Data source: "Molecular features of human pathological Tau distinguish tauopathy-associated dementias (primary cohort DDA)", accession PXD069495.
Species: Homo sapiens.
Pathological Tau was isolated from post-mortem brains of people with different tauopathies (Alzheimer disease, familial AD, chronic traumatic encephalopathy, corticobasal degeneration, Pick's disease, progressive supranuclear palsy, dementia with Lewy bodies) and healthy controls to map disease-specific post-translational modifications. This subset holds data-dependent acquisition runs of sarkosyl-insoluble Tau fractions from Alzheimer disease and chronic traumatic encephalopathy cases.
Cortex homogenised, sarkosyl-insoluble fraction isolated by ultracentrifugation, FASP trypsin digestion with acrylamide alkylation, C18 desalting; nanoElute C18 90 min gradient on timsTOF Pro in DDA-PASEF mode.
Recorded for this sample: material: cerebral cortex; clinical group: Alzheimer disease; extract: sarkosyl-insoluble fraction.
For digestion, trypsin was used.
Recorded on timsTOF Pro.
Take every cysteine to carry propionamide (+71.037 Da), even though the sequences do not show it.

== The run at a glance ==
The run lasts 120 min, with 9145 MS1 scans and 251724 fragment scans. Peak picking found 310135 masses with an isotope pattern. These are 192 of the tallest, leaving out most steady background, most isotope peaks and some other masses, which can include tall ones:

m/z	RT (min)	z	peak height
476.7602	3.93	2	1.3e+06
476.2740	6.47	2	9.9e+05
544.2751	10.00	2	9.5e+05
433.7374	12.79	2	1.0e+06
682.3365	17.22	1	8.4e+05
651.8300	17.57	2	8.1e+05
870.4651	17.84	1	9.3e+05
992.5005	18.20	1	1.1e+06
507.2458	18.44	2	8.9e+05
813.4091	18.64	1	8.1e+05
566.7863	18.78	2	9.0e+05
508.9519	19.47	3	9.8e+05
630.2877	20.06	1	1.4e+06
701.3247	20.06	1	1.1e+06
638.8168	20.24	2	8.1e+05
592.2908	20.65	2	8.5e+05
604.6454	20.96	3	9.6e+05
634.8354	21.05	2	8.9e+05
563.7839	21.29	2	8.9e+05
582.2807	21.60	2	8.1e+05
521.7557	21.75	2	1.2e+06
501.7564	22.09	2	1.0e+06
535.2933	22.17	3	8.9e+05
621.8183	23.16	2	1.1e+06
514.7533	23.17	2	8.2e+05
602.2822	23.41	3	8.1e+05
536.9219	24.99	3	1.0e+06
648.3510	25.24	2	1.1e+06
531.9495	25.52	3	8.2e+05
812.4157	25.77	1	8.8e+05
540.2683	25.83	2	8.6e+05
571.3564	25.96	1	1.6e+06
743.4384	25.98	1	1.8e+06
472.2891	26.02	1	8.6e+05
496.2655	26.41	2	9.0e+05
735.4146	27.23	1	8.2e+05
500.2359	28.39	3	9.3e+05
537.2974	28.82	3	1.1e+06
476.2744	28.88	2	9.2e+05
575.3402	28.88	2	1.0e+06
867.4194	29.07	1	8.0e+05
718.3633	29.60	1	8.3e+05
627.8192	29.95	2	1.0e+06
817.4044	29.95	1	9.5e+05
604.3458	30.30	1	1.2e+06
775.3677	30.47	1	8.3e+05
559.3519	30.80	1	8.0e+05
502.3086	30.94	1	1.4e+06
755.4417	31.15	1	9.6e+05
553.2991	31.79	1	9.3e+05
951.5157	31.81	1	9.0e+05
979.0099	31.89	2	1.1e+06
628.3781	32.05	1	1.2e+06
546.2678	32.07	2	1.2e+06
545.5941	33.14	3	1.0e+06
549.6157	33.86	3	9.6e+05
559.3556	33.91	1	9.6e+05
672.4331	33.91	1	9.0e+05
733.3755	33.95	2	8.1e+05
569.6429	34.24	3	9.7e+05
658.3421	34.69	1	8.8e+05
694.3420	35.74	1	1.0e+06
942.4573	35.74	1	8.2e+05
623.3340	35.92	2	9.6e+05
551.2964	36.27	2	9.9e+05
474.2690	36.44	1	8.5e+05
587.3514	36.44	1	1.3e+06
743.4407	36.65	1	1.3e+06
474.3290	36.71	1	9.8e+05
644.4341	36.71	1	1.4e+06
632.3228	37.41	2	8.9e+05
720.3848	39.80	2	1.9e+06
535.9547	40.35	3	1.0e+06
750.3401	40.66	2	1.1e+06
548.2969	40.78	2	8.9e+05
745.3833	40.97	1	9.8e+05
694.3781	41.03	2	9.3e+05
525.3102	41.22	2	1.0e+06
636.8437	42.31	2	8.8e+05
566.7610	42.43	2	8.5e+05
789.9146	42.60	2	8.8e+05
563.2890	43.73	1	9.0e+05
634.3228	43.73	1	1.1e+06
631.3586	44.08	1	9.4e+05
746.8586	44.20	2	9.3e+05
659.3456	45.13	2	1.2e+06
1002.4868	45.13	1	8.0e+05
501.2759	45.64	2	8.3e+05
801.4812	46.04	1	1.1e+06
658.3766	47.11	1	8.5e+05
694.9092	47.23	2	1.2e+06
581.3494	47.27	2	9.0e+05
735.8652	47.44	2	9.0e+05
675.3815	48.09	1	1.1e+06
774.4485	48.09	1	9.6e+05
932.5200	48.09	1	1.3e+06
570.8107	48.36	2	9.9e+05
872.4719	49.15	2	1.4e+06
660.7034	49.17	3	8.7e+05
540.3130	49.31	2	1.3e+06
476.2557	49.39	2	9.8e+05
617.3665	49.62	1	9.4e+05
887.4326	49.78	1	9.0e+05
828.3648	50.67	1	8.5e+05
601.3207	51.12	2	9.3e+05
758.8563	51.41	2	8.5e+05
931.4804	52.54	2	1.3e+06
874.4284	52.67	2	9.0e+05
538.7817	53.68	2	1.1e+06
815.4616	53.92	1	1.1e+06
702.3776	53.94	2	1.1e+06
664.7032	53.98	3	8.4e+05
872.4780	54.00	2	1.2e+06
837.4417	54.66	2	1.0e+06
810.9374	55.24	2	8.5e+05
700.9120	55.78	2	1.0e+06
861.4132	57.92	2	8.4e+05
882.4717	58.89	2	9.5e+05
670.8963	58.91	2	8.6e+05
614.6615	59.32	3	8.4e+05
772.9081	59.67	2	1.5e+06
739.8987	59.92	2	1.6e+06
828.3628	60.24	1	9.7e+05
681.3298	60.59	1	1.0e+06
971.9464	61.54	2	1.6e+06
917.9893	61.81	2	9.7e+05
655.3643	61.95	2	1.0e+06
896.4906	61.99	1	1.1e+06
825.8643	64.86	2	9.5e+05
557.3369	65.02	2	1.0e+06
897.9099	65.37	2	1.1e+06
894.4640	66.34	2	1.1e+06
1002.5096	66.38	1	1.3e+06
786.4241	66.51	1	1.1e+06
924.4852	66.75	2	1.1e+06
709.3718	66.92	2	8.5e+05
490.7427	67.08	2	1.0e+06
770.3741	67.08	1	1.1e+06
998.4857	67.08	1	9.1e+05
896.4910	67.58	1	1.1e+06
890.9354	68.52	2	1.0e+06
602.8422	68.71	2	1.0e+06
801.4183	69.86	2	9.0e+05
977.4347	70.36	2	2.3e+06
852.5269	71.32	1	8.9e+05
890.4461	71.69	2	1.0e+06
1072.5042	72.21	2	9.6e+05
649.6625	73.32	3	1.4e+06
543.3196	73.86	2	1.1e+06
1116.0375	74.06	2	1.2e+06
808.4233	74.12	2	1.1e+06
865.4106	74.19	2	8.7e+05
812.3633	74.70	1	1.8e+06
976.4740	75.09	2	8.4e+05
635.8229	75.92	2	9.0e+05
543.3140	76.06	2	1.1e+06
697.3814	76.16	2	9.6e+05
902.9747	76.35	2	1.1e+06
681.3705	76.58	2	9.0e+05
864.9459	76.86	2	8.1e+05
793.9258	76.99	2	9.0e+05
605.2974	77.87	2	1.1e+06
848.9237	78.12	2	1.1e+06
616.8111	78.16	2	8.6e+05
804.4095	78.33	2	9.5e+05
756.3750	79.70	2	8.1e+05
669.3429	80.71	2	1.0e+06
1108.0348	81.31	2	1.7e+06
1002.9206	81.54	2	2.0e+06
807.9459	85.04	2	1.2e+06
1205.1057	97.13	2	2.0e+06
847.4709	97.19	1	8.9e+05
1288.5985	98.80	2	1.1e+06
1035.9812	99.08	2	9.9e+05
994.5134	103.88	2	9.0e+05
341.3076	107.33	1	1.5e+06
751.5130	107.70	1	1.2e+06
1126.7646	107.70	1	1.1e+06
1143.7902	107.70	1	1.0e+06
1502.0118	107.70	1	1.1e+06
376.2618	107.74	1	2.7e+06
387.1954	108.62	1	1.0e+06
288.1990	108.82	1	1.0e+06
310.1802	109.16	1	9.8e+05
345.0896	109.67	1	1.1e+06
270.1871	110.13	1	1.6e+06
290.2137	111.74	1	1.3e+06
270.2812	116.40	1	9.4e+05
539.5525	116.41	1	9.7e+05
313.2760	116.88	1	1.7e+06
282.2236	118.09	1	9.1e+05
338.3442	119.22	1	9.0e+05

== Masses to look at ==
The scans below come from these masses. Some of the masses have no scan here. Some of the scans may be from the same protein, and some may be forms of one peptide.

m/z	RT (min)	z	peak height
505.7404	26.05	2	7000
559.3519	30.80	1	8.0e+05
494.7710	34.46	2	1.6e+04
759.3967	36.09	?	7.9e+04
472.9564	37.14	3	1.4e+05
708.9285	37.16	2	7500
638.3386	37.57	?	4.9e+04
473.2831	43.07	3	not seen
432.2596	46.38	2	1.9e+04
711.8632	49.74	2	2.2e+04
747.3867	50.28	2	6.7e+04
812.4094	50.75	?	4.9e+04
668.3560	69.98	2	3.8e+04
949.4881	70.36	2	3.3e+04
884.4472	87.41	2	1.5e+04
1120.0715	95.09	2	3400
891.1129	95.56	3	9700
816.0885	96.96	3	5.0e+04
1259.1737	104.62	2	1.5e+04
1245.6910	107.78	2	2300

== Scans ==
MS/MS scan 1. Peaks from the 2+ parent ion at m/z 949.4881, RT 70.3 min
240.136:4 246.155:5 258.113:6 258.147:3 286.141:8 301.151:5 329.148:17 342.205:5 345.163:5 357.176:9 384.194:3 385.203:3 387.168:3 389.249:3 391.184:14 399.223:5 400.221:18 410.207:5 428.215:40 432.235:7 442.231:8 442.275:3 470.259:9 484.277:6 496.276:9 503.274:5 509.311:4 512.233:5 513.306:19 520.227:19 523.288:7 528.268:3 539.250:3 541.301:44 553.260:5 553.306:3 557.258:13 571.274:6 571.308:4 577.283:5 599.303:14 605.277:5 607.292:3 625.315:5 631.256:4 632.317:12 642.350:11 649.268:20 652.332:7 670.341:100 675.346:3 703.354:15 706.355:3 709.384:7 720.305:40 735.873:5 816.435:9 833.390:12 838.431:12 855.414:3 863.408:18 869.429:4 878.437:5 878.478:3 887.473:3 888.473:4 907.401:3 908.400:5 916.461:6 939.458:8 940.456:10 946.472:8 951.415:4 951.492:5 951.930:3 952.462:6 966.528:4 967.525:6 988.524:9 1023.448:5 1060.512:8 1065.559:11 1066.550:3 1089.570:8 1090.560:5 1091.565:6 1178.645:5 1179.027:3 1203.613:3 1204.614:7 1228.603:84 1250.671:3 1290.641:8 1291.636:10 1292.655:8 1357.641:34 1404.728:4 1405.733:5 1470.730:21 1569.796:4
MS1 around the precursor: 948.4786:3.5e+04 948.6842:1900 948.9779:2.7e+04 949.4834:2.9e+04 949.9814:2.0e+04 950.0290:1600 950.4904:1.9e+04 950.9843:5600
Interpretation: AAGEVLEPANLLAEEKDE
Reliability: very likely
Not ruled out: none
From: V-type proton ATPase subunit D (ATP6V1D, Q9Y5K8)
Ions assigned: 391.184 is y3 | 520.227 is y4 | 649.268 is y5 | 720.305 is y6 | 833.390 is y7 | 946.472 is y8 | 1060.512 is y9 | 1228.603 is y11 | 1357.641 is y12 | 1470.730 is y13 | 735.873 is y13^2+ | 1569.796 is y14 | 878.437 is y16^2+ | 329.148 is b4 | 428.215 is b5 | 541.301 is b6 | 670.341 is b7 | 838.431 is b9 | 952.462 is b10 | 1065.559 is b11 | 1178.645 is b12 | 631.256 is y5-H2O | 869.429 is y16-H2O^2+ | 410.207 is b5-H2O | 523.288 is b6-H2O | 652.332 is b7-H2O | 301.151 is a4 | 400.221 is a5 | 513.306 is a6 | 642.350 is a7 | 940.456 is precursor-H2O^2+ | 240.136 is internal EK-H2O | 258.147 is internal EK | 286.141 is internal GEV | 342.205 is internal EVL | 357.176 is internal AGEV | 399.223 is internal GEVL | 509.311 is internal PANLL

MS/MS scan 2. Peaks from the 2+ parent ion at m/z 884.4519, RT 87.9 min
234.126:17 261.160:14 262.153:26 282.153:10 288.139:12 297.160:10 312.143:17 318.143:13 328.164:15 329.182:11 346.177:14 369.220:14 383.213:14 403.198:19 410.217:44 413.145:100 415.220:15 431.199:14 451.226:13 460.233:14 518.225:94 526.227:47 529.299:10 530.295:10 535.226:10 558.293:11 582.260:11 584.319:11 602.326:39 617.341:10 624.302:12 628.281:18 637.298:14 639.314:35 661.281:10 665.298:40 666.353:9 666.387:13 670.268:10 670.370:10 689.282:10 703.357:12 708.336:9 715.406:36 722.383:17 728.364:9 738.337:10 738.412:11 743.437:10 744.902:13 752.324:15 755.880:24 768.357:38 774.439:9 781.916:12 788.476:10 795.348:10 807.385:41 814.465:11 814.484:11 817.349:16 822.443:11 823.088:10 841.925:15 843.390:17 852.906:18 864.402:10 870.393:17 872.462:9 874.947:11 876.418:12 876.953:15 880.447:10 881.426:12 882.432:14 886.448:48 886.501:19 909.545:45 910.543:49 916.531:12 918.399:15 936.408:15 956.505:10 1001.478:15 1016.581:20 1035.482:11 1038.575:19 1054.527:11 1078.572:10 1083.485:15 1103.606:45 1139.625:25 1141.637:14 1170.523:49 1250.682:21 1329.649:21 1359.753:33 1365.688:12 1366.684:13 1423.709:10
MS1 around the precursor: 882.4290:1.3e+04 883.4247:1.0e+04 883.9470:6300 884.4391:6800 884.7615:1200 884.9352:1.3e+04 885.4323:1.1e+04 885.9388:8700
Interpretation: [+26.0157]-FTAGDFSTTVIQNVNK
Reliability: very likely
Not ruled out: none
From: V-type proton ATPase subunit D (ATP6V1D, Q9Y5K8)
Ions assigned: 261.160 is y2 | 602.326 is y5 | 715.406 is y6 | 814.484 is y7 | 1016.581 is y9 | 1103.606 is y10 | 1250.682 is y11 | 1365.688 is y12 | 346.177 is b3 | 403.198 is b4 | 518.225 is b5 | 665.298 is b6 | 752.324 is b7 | 703.357 is y13-NH3^2+ | 328.164 is b3-H2O | 936.408 is b9-H2O | 1035.482 is b10-H2O | 637.298 is a6 | 1366.684 is y12 isotope

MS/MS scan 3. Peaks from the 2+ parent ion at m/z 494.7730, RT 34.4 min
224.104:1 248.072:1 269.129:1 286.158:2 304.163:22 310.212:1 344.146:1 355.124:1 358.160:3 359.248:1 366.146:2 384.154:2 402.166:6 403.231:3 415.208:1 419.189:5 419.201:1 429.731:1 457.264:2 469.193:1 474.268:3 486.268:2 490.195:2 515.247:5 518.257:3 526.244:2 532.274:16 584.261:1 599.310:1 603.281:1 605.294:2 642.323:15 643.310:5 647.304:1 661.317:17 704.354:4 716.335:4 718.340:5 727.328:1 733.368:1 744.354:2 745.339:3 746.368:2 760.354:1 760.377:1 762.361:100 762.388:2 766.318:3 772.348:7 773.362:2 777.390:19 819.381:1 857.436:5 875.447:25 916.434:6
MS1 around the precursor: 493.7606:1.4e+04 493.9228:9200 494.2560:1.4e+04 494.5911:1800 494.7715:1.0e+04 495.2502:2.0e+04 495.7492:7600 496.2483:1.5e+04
Interpretation: IITELDER
Reliability: near certain
Not ruled out: none
From: V-type proton ATPase subunit D (ATP6V1D, Q9Y5K8)
Ions assigned: 304.163 is y2 | 419.189 is y3 | 532.274 is y4 | 661.317 is y5 | 762.361 is y6 | 875.447 is y7 | 457.264 is b4 | 402.166 is y3-NH3 | 515.247 is y4-NH3 | 643.310 is y5-H2O | 744.354 is y6-H2O | 745.339 is y6-NH3 | 857.436 is y7-H2O | 310.212 is b3-H2O | 358.160 is internal ELD

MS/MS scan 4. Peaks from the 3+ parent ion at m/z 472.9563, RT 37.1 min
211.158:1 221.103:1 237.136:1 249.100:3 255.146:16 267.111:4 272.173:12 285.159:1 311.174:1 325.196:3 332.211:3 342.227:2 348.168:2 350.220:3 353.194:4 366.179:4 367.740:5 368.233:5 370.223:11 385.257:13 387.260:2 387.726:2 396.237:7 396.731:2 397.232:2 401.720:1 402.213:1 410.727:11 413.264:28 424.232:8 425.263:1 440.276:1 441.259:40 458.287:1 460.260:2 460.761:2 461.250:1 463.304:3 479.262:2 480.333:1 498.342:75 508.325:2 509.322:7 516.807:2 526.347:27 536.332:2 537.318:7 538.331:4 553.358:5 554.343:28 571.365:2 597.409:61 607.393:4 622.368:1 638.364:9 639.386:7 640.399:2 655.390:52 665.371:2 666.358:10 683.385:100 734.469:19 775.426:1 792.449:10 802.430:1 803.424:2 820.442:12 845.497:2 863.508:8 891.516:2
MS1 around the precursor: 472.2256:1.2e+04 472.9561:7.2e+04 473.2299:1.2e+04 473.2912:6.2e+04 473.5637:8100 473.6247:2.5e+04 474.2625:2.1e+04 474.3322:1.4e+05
Interpretation: RVNAIEHVIIPR
Reliability: near certain
Not ruled out: none
From: V-type proton ATPase subunit D (ATP6V1D, Q9Y5K8)
Ions assigned: 272.173 is y2 | 385.257 is y3 | 498.342 is y4 | 597.409 is y5 | 734.469 is y6 | 367.740 is y6^2+ | 863.508 is y7 | 370.223 is b3 | 441.259 is b4 | 554.343 is b5 | 683.385 is b6 | 820.442 is b7 | 410.727 is b7^2+ | 460.260 is b8^2+ | 516.807 is b9^2+ | 255.146 is y2-NH3 | 368.233 is y3-NH3 | 480.333 is y4-H2O | 845.497 is y7-H2O | 622.368 is y11-NH3^2+ | 353.194 is b3-NH3 | 424.232 is b4-NH3 | 536.332 is b5-H2O | 537.318 is b5-NH3 | 665.371 is b6-H2O | 666.358 is b6-NH3 | 802.430 is b7-H2O | 803.424 is b7-NH3 | 401.720 is b7-H2O^2+ | 402.213 is b7-NH3^2+ | 342.227 is a3 | 413.264 is a4 | 526.347 is a5 | 655.390 is a6 | 792.449 is a7 | 237.136 is internal HV | 249.100 is internal EH-H2O | 267.111 is internal EH | 285.159 is internal VNA | 348.168 is internal EHV-H2O | 350.220 is internal HVI | 366.179 is internal EHV | 463.304 is internal HVII | 479.262 is internal IEHV

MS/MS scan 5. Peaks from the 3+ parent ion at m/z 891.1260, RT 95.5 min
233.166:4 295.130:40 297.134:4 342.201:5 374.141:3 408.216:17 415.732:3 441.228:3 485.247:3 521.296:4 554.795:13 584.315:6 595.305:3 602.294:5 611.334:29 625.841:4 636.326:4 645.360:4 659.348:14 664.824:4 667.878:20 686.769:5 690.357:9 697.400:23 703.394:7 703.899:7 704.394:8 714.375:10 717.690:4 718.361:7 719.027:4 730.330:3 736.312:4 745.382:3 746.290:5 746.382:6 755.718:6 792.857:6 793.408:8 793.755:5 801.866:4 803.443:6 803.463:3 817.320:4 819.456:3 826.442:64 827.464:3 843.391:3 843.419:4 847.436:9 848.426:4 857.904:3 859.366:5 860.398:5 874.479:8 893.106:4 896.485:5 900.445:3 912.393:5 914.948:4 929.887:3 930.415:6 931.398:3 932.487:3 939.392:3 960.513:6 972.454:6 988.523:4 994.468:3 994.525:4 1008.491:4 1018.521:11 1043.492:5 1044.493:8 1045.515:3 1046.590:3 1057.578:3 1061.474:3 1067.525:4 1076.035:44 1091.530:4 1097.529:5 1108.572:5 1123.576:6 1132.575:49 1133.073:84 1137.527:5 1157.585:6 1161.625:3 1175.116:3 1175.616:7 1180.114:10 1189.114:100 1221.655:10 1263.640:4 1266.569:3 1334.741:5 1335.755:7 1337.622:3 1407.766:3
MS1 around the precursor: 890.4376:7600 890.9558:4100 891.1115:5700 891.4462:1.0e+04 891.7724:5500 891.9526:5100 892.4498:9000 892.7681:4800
Interpretation: RAAGEVLEPANLLAEEKDEDLLFE
Reliability: near certain
Not ruled out: none
From: V-type proton ATPase subunit D (ATP6V1D, Q9Y5K8)
Ions assigned: 295.130 is y2 | 408.216 is y3 | 521.296 is y4 | 636.326 is y5 | 1008.491 is y8 | 1137.527 is y9 | 1266.569 is y10 | 1337.622 is y11 | 485.247 is b5 | 584.315 is b6 | 697.400 is b7 | 826.442 is b8 | 994.525 is b10 | 1108.572 is b11 | 554.795 is b11^2+ | 1221.655 is b12 | 611.334 is b12^2+ | 1334.741 is b13 | 667.878 is b13^2+ | 703.394 is b14^2+ | 896.485 is b17^2+ | 1018.521 is b19^2+ | 1076.035 is b20^2+ | 1132.575 is b21^2+ | 1189.114 is b22^2+ | 914.948 is y16-NH3^2+ | 1067.525 is b20-NH3^2+ | 1123.576 is b21-H2O^2+ | 1180.114 is b22-H2O^2+ | 342.201 is internal EVL | 703.899 is b14^2+ isotope | 704.394 is b14^2+ 2nd isotope | 1133.073 is b21^2+ isotope | 1335.755 is b13 isotope

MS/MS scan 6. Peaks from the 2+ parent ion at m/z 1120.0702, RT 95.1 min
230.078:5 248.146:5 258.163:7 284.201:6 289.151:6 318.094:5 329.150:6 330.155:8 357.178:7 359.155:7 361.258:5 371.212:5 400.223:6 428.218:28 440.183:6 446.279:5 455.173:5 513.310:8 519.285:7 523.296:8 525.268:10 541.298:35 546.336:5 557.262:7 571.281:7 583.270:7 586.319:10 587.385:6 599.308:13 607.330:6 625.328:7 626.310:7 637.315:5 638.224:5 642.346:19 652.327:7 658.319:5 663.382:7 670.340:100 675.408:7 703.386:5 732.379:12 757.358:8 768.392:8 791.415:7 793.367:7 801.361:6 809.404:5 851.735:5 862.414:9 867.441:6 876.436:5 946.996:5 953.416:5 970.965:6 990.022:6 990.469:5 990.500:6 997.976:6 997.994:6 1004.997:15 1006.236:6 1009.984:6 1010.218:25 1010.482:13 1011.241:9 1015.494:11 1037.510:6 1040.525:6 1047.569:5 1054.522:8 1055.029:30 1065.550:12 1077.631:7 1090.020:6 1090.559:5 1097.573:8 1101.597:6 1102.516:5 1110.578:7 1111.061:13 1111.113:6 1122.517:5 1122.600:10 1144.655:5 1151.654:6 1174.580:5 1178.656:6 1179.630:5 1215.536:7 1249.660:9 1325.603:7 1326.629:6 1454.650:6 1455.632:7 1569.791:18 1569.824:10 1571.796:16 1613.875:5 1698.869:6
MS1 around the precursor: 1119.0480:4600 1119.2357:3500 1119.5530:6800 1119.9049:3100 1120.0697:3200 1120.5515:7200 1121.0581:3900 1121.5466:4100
Against scan 1, the neutral mass is about 341.16 Da heavier. The peaks in common include scan 1's b4, b5, b6, b7, b11 and b12. Shifted by that mass: that scan's y7 to 1174.580 (y10 here), y11 to 1569.791 (y14 here).
Interpretation: AAGEVLEPANLLAEEKDEDLL
Reliability: near certain
Not ruled out: none
From: V-type proton ATPase subunit D (ATP6V1D, Q9Y5K8)
Ions assigned: 732.379 is y6 | 990.469 is y8 | 1174.580 is y10 | 1569.791 is y14 | 1698.869 is y15 | 329.150 is b4 | 428.218 is b5 | 541.298 is b6 | 670.340 is b7 | 1065.550 is b11 | 1178.656 is b12 | 1249.660 is b13 | 997.976 is b19^2+ | 1054.522 is b20^2+ | 946.996 is y17-H2O^2+ | 1040.525 is y19-NH3^2+ | 523.296 is b6-H2O | 652.327 is b7-H2O | 867.441 is b17-NH3^2+ | 642.346 is a7 | 1111.061 is precursor-H2O^2+ | 357.178 is internal AGEV

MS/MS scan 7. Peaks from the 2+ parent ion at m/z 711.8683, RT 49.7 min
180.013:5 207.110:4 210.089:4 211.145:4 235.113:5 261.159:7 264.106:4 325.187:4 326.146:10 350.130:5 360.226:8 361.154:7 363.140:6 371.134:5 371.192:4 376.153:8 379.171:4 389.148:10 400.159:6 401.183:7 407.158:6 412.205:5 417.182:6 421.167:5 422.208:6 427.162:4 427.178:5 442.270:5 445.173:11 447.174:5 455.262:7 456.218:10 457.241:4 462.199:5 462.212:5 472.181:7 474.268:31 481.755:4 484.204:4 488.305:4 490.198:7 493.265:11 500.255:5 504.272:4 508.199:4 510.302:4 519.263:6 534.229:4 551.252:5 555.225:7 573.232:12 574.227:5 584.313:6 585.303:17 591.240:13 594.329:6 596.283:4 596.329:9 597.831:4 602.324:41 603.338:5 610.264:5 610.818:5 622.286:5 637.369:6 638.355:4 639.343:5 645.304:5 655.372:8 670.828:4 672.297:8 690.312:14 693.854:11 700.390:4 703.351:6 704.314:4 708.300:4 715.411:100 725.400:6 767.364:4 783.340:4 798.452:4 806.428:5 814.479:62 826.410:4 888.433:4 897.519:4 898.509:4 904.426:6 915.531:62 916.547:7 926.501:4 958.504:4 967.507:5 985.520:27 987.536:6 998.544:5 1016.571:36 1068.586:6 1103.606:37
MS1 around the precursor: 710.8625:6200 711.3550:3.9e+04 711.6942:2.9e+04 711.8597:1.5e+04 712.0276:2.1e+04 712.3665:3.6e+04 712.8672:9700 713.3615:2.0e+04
Relative to scan 2, this peptide measures about 345.17 Da lighter. Shared peaks include scan 2's y2, y5, y6, y7, y9 and y10. Moved by the same mass: scan 2's b7 to 407.158 (b4 here).
Interpretation: GDFSTTVIQNVNK
Reliability: near certain
Not ruled out: none
From: V-type proton ATPase subunit D (ATP6V1D, Q9Y5K8)
Ions assigned: 261.159 is y2 | 360.226 is y3 | 474.268 is y4 | 602.324 is y5 | 715.411 is y6 | 814.479 is y7 | 915.531 is y8 | 1016.571 is y9 | 1103.606 is y10 | 407.158 is b4 | 508.199 is b5 | 457.241 is y4-NH3 | 585.303 is y5-NH3 | 897.519 is y8-H2O | 898.509 is y8-NH3 | 389.148 is b4-H2O | 490.198 is b5-H2O | 591.240 is b6-H2O | 690.312 is b7-H2O | 703.351 is precursor-NH3^2+ | 442.270 is internal TVIQ | 455.262 is internal VIQN | 456.218 is internal QNVN

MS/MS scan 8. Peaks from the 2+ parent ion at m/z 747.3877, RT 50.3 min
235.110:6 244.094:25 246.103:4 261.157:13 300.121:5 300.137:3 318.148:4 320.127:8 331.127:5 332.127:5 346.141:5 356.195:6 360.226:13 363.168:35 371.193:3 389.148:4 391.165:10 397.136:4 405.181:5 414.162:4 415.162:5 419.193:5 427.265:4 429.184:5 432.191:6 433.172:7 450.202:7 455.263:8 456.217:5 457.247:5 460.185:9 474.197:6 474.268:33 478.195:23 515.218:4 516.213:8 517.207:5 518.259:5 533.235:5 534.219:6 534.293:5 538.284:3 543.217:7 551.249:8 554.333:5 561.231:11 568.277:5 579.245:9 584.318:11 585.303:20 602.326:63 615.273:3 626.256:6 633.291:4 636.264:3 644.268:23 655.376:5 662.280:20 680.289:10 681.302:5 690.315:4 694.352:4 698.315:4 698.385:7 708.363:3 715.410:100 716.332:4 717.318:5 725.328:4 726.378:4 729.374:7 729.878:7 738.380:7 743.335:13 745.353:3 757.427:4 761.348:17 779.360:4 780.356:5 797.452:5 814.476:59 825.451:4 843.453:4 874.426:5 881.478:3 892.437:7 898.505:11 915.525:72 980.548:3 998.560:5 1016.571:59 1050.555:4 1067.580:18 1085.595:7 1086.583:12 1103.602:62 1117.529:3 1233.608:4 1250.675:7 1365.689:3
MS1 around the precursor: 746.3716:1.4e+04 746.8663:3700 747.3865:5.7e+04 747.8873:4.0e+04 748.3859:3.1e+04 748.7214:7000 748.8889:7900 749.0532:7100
Against scan 7, this peptide measures about 71.04 Da heavier. Shared peaks include that scan's y3, y4, y5, y6, y7, y8, y9 and y10. Shifted by that mass: that scan's b4 to 478.195 (b5 here), b5 to 579.245 (b6 here).
Interpretation: AGDFSTTVIQNVNK
Reliability: near certain
Not ruled out: none
From: V-type proton ATPase subunit D (ATP6V1D, Q9Y5K8)
Ions assigned: 261.157 is y2 | 360.226 is y3 | 474.268 is y4 | 602.326 is y5 | 715.410 is y6 | 814.476 is y7 | 915.525 is y8 | 1016.571 is y9 | 1103.602 is y10 | 1250.675 is y11 | 1365.689 is y12 | 244.094 is b3 | 391.165 is b4 | 478.195 is b5 | 579.245 is b6 | 680.289 is b7 | 779.360 is b8 | 892.437 is b9 | 1233.608 is b12 | 457.247 is y4-NH3 | 585.303 is y5-NH3 | 698.385 is y6-NH3 | 797.452 is y7-NH3 | 898.505 is y8-NH3 | 998.560 is y9-H2O | 1085.595 is y10-H2O | 1086.583 is y10-NH3 | 460.185 is b5-H2O | 561.231 is b6-H2O | 662.280 is b7-H2O | 761.348 is b8-H2O | 874.426 is b9-H2O | 1117.529 is b11-NH3 | 363.168 is a4 | 450.202 is a5 | 551.249 is a6 | 738.380 is precursor-H2O^2+ | 320.127 is internal GDF | 356.195 is internal IQN | 455.263 is internal VIQN | 456.217 is internal QNVN

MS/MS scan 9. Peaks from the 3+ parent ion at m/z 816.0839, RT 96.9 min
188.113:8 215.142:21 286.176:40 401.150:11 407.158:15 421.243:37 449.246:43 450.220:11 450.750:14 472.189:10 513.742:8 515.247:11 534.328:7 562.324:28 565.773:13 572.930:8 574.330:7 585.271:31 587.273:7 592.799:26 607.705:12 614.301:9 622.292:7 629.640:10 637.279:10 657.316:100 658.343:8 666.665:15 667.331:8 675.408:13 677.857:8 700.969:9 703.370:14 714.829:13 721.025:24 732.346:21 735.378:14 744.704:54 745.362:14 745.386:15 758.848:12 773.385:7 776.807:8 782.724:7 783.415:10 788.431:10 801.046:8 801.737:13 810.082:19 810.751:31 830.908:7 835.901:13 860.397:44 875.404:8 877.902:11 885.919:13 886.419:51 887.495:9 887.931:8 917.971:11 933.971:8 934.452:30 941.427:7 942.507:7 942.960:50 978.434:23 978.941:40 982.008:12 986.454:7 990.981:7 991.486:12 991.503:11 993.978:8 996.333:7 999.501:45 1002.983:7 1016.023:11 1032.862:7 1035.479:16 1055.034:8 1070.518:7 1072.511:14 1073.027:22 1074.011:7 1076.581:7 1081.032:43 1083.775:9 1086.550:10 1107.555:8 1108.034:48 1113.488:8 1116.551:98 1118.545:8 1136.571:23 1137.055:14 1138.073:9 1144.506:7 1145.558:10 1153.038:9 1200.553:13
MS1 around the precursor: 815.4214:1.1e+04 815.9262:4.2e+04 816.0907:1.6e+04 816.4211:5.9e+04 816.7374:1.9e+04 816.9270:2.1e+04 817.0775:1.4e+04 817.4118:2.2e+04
Interpretation: TLAYIITELDEREREEFYR
Reliability: near certain
Not ruled out: none
From: V-type proton ATPase subunit D (ATP6V1D, Q9Y5K8)
Ions assigned: 614.301 is y4 | 450.220 is y6^2+ | 592.799 is y8^2+ | 657.316 is y9^2+ | 714.829 is y10^2+ | 835.901 is y12^2+ | 886.419 is y13^2+ | 942.960 is y14^2+ | 999.501 is y15^2+ | 1081.032 is y16^2+ | 721.025 is y16^3+ | 1116.551 is y17^2+ | 744.704 is y17^3+ | 215.142 is b2 | 286.176 is b3 | 449.246 is b4 | 562.324 is b5 | 675.408 is b6 | 1055.034 is b17^2+ | 1136.571 is b18^2+ | 877.902 is y13-NH3^2+ | 934.452 is y14-NH3^2+ | 990.981 is y15-NH3^2+ | 1072.511 is y16-NH3^2+ | 1107.555 is y17-H2O^2+ | 1108.034 is y17-NH3^2+ | 887.495 is b8-H2O | 421.243 is a4 | 534.328 is a5 | 810.082 is precursor-H2O^3+ | 991.486 is y15-NH3^2+ isotope

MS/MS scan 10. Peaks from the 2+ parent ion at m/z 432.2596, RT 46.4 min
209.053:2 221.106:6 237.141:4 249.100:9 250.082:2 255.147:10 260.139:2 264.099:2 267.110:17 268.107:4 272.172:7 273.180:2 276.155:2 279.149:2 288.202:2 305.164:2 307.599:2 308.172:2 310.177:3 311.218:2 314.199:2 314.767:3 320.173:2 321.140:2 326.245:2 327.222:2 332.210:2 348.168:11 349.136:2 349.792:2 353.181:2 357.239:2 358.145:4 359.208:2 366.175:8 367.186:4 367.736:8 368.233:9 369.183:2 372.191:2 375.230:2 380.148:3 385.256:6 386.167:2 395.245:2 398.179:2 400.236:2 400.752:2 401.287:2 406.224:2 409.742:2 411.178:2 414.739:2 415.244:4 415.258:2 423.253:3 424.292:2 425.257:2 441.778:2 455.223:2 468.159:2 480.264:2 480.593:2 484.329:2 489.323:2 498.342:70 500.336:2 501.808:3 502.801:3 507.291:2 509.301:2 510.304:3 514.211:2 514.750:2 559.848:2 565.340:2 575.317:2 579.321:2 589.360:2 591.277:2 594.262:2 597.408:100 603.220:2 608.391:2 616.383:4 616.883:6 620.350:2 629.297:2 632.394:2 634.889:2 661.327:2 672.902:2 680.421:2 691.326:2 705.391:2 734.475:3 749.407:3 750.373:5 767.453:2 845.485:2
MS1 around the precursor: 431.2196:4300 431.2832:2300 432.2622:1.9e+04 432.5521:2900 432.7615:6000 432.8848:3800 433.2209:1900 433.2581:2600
Compared with scan 4, the neutral mass is about 553.34 Da lighter. The peaks in common include scan 4's y2, y3, y4, y5, y6 and y6^2+.
Interpretation: EHVIIPR
Reliability: near certain
Not ruled out: none
From: V-type proton ATPase subunit D (ATP6V1D, Q9Y5K8)
Ions assigned: 272.172 is y2 | 385.256 is y3 | 498.342 is y4 | 597.408 is y5 | 734.475 is y6 | 367.736 is y6^2+ | 267.110 is b2 | 366.175 is b3 | 255.147 is y2-NH3 | 368.233 is y3-NH3 | 249.100 is b2-H2O | 348.168 is b3-H2O | 423.253 is precursor-H2O^2+ | 326.245 is internal VII

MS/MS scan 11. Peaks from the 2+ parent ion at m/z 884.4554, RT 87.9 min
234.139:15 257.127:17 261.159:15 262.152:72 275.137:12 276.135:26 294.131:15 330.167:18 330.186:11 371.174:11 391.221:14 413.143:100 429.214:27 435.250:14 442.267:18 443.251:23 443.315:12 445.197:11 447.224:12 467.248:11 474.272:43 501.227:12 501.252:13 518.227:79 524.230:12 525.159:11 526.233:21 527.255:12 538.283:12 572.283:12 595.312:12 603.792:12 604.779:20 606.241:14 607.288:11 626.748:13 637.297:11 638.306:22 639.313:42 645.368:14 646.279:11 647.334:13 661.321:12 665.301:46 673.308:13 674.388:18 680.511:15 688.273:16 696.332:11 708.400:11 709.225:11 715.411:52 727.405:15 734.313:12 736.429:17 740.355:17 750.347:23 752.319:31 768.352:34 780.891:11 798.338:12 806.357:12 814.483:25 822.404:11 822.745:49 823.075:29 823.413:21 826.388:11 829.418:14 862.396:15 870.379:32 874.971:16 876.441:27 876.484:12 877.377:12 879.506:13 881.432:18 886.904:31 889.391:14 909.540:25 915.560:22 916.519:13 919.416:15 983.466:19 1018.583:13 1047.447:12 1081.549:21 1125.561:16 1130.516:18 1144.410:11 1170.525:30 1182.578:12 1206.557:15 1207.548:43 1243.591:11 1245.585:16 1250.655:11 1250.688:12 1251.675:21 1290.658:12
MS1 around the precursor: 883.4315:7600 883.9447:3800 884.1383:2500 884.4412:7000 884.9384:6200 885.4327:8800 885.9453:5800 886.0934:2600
Same precursor as scan 2 and at about the same time. Recurring here: scan 2's b5, b6, b7, y2, y6, y7 and y11.
Interpretation: [+26.0157]-FTAGDFSTTVIQNVNK
Reliability: very likely
Not ruled out: none
From: V-type proton ATPase subunit D (ATP6V1D, Q9Y5K8)
Ions assigned: 261.159 is y2 | 474.272 is y4 | 715.411 is y6 | 814.483 is y7 | 1250.688 is y11 | 275.137 is b2 | 518.227 is b5 | 665.301 is b6 | 752.319 is b7 | 257.127 is b2-H2O | 734.313 is b7-H2O

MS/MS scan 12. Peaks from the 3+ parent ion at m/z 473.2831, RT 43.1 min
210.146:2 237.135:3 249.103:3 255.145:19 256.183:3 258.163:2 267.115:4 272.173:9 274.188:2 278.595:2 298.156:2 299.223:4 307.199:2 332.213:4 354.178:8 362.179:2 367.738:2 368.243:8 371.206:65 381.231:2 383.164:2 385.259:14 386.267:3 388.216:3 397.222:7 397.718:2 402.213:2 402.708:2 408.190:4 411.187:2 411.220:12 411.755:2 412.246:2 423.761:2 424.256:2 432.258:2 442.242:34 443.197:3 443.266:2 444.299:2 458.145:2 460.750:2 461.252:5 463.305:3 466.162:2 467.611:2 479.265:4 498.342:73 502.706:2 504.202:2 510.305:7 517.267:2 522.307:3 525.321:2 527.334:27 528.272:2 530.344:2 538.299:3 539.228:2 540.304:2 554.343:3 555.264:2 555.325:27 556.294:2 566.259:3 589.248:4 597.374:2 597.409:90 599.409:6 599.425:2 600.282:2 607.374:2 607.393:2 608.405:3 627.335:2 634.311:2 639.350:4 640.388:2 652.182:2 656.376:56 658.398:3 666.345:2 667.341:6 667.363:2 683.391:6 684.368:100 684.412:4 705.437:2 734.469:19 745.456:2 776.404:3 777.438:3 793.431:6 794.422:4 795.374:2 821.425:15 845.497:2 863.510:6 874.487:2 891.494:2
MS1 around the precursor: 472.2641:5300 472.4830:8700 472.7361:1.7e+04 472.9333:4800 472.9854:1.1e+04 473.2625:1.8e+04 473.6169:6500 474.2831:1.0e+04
Relative to scan 4, this peptide measures about 0.98 Da heavier. Shared peaks include that scan's y2, y3, y4, y5, y6, y6^2+ and y7. Shifted by that mass: scan 4's b3 to 371.206, b4 to 442.242, b5 to 555.325, b6 to 684.368, b7 to 821.425.
Interpretation: RVN[+0.9840]AIEHVIIPR
Reliability: near certain
Not ruled out: none
From: V-type proton ATPase subunit D (ATP6V1D, Q9Y5K8)
Ions assigned: 272.173 is y2 | 385.259 is y3 | 498.342 is y4 | 597.409 is y5 | 734.469 is y6 | 367.738 is y6^2+ | 863.510 is y7 | 432.258 is y7^2+ | 371.206 is b3 | 442.242 is b4 | 555.325 is b5 | 684.368 is b6 | 821.425 is b7 | 411.220 is b7^2+ | 460.750 is b8^2+ | 255.145 is y2-NH3 | 845.497 is y7-H2O | 354.178 is b3-NH3 | 538.299 is b5-NH3 | 667.341 is b6-NH3 | 402.213 is b7-H2O^2+ | 402.708 is b7-NH3^2+ | 527.334 is a5 | 656.376 is a6 | 793.431 is a7 | 467.611 is precursor-NH3^3+ | 237.135 is internal HV | 463.305 is internal HVII | 479.265 is internal IEHV

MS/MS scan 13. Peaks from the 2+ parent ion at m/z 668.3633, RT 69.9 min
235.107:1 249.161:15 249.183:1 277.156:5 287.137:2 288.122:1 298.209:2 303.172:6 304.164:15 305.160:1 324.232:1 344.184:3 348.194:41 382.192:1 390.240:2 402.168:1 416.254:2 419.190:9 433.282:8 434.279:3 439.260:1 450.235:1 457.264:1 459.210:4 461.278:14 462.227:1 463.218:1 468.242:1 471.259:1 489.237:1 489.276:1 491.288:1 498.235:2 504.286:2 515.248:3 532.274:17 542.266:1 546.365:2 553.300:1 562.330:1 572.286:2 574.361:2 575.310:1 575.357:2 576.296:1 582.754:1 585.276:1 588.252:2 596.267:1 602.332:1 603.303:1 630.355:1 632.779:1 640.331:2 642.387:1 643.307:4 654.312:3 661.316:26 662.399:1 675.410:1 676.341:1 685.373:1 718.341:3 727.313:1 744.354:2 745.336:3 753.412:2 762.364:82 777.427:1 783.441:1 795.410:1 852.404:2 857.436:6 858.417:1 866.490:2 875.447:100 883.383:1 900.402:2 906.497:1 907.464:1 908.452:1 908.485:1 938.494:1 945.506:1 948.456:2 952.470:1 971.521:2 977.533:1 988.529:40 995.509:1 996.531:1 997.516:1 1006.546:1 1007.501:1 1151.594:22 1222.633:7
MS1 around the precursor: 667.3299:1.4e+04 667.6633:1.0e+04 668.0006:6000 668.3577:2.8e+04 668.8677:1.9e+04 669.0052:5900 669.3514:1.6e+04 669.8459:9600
Against scan 3, this peptide measures about 347.18 Da heavier. Recurring here: that scan's y2, y3, y4, y5, y6 and y7.
Interpretation: LAYIITELDER
Reliability: near certain
Not ruled out: none
From: V-type proton ATPase subunit D (ATP6V1D, Q9Y5K8)
Ions assigned: 304.164 is y2 | 419.190 is y3 | 532.274 is y4 | 661.316 is y5 | 762.364 is y6 | 875.447 is y7 | 988.529 is y8 | 1151.594 is y9 | 576.296 is y9^2+ | 1222.633 is y10 | 348.194 is b3 | 461.278 is b4 | 574.361 is b5 | 675.410 is b6 | 287.137 is y2-NH3 | 402.168 is y3-NH3 | 515.248 is y4-NH3 | 643.307 is y5-H2O | 744.354 is y6-H2O | 745.336 is y6-NH3 | 857.436 is y7-H2O | 858.417 is y7-NH3 | 603.303 is y10-NH3^2+ | 433.282 is a4 | 546.365 is a5 | 235.107 is internal AY | 249.161 is internal YI-CO | 277.156 is internal YI | 344.184 is internal ITE | 390.240 is internal YII | 457.264 is internal IITE | 459.210 is internal TELD | 491.288 is internal YIIT

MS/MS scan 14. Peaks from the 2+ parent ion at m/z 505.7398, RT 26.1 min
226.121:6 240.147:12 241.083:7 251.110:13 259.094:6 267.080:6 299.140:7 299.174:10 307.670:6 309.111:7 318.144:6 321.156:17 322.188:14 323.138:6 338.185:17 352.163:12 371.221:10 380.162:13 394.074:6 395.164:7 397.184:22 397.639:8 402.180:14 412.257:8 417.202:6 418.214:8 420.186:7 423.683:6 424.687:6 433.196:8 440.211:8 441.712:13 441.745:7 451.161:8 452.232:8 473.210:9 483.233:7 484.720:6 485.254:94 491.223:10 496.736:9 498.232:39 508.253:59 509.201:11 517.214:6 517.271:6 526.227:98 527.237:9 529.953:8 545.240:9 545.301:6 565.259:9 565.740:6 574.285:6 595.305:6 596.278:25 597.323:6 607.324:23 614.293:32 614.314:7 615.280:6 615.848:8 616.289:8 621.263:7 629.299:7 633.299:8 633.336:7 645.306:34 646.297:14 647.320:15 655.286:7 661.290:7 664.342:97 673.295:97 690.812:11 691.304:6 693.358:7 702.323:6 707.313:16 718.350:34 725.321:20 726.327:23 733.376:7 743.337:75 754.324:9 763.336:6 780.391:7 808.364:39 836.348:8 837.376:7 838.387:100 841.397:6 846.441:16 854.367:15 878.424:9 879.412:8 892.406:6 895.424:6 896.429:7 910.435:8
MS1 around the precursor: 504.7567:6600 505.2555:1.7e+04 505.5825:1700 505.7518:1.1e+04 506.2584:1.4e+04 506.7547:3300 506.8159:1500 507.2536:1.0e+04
Interpretation: [-18.0106]-EREEFYR
Reliability: likely
Not ruled out: none
From: V-type proton ATPase subunit D (ATP6V1D, Q9Y5K8), if the peptide is right
Ions assigned: 338.185 is y2 | 485.254 is y3 | 614.293 is y4 | 743.337 is y5 | 397.184 is b3 | 526.227 is b4 | 673.295 is b5 | 321.156 is y2-NH3 | 596.278 is y4-H2O | 299.140 is y4-NH3^2+ | 725.321 is y5-H2O | 441.712 is y6-NH3^2+ | 380.162 is b3-NH3 | 509.201 is b4-NH3 | 655.286 is b5-H2O | 240.147 is a2 | 498.232 is a4 | 496.736 is precursor-H2O^2+

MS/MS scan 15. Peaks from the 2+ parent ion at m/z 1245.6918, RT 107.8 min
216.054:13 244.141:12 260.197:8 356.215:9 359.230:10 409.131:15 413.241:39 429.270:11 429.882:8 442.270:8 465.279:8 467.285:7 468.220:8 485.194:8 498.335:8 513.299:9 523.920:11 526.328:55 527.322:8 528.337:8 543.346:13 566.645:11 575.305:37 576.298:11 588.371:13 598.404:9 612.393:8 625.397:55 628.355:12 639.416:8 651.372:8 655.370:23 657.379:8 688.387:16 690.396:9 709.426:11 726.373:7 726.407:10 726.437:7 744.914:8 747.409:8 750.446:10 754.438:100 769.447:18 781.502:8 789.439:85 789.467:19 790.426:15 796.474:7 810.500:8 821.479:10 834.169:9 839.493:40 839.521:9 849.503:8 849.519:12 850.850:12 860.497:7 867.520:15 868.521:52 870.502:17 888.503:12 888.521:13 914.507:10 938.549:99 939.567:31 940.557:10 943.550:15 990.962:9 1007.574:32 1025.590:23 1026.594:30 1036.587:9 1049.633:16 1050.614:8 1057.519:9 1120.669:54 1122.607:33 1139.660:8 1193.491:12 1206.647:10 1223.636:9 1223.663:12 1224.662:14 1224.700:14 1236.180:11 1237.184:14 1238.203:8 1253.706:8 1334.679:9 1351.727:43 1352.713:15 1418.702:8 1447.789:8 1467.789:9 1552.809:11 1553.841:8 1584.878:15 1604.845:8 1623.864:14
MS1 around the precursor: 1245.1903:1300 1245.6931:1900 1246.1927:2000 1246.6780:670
Interpretation: AVELLVELASLQ[+0.9840]TSFVTLDEAIK
Reliability: very likely
Not ruled out: none
From: V-type proton ATPase subunit D (ATP6V1D, Q9Y5K8)
Ions assigned: 260.197 is y2 | 575.305 is y5 | 688.387 is y6 | 789.439 is y7 | 888.503 is y8 | 1122.607 is y10 | 1223.663 is y11 | 1352.713 is y12 | 1552.809 is y14 | 1623.864 is y15 | 413.241 is b4 | 526.328 is b5 | 625.397 is b6 | 754.438 is b7 | 867.520 is b8 | 938.549 is b9 | 1025.590 is b10 | 442.270 is y4-H2O | 870.502 is y8-H2O | 1206.647 is y11-NH3 | 1334.679 is y12-H2O | 1447.789 is y13-H2O | 849.503 is b8-H2O | 1007.574 is b10-H2O | 1120.669 is b11-H2O | 1351.727 is b13-NH3 | 1584.878 is b15-H2O | 726.437 is a7 | 839.521 is a8 | 1237.184 is precursor-NH3^2+ | 1026.594 is b10 isotope | 1224.662 is y11 isotope

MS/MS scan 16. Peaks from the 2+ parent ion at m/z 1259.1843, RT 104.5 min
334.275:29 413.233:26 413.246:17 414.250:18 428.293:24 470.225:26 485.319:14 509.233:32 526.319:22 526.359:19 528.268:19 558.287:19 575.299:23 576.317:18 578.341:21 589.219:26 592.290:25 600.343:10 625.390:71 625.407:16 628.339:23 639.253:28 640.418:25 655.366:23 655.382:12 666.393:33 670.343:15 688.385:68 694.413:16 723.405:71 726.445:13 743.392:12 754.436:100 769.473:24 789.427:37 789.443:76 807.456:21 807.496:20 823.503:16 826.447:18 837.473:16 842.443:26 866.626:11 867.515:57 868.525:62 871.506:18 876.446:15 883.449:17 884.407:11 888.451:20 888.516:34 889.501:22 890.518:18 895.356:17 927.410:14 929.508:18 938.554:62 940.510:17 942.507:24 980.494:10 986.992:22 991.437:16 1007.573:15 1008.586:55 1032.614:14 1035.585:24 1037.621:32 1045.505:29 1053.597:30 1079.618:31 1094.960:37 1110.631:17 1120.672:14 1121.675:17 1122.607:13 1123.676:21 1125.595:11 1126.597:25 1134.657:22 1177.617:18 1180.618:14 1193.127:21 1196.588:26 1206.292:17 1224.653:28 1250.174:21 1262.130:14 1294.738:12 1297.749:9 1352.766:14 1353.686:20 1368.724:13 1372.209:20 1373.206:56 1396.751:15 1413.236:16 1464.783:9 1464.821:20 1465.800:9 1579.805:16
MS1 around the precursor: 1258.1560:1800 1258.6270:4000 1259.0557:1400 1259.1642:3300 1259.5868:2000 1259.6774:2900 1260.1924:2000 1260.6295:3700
Compared with scan 15, the neutral mass is about 26.98 Da heavier. The peaks in common include that scan's b7, b8, b9, y5, y6, y7, y8 and y10. Shifted by that mass: that scan's y14 to 1579.805.
Interpretation: AVELLVELAS[+27.9949]LQTSFVTLDEAIK
Reliability: likely
Not ruled out: AVELLVELASLQT[+27.9949]SFVTLDEAIK (long shot)
Too few site-determining ions to place the modification firmly.
From: V-type proton ATPase subunit D (ATP6V1D, Q9Y5K8), if the peptide is right
Ions assigned, taking the likeliest candidate: 575.299 is y5 | 688.385 is y6 | 789.427 is y7 | 888.516 is y8 | 1035.585 is y9 | 1122.607 is y10 | 1464.783 is y13 | 1579.805 is y14 | 413.246 is b4 | 526.319 is b5 | 625.390 is b6 | 754.436 is b7 | 867.515 is b8 | 938.554 is b9 | 1053.597 is b10 | 1294.738 is b12 | 558.287 is y5-NH3 | 1465.800 is b14-NH3 | 1250.174 is precursor-H2O^2+ | 868.525 is b8 isotope

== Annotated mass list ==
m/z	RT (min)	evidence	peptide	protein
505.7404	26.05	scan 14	[-18.0106]-EREEFYR (uncertain)	ATP6V1D, if the peptide is right
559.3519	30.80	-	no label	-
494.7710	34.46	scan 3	IITELDER	ATP6V1D
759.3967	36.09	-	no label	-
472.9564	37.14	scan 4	RVNAIEHVIIPR	ATP6V1D
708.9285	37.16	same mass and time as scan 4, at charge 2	RVNAIEHVIIPR	ATP6V1D
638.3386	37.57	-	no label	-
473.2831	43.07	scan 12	RVN[+0.9840]AIEHVIIPR	ATP6V1D
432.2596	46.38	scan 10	EHVIIPR	ATP6V1D
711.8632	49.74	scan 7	GDFSTTVIQNVNK	ATP6V1D
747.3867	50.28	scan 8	AGDFSTTVIQNVNK	ATP6V1D
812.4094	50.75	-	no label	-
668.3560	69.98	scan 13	LAYIITELDER	ATP6V1D
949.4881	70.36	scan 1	AAGEVLEPANLLAEEKDE	ATP6V1D
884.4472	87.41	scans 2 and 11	[+26.0157]-FTAGDFSTTVIQNVNK	ATP6V1D
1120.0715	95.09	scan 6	AAGEVLEPANLLAEEKDEDLL	ATP6V1D
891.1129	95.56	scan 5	RAAGEVLEPANLLAEEKDEDLLFE	ATP6V1D
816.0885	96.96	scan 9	TLAYIITELDEREREEFYR	ATP6V1D
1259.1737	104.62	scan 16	AVELLVELAS[+27.9949]LQTSFVTLDEAIK (uncertain)	ATP6V1D, if the peptide is right
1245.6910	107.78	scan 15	AVELLVELASLQ[+0.9840]TSFVTLDEAIK	ATP6V1D

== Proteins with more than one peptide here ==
- Scans 1, 2, 3, 4, 5, 6, 7, 8, 9, 10, 11, 12, 13 and 15: 12 peptides of V-type proton ATPase subunit D (ATP6V1D, Q9Y5K8). These scans cover residues 74-89, 141-163, 168-179, 183-201 and 224-247 of its 247 residues. Scans 14 and 16 may belong here too.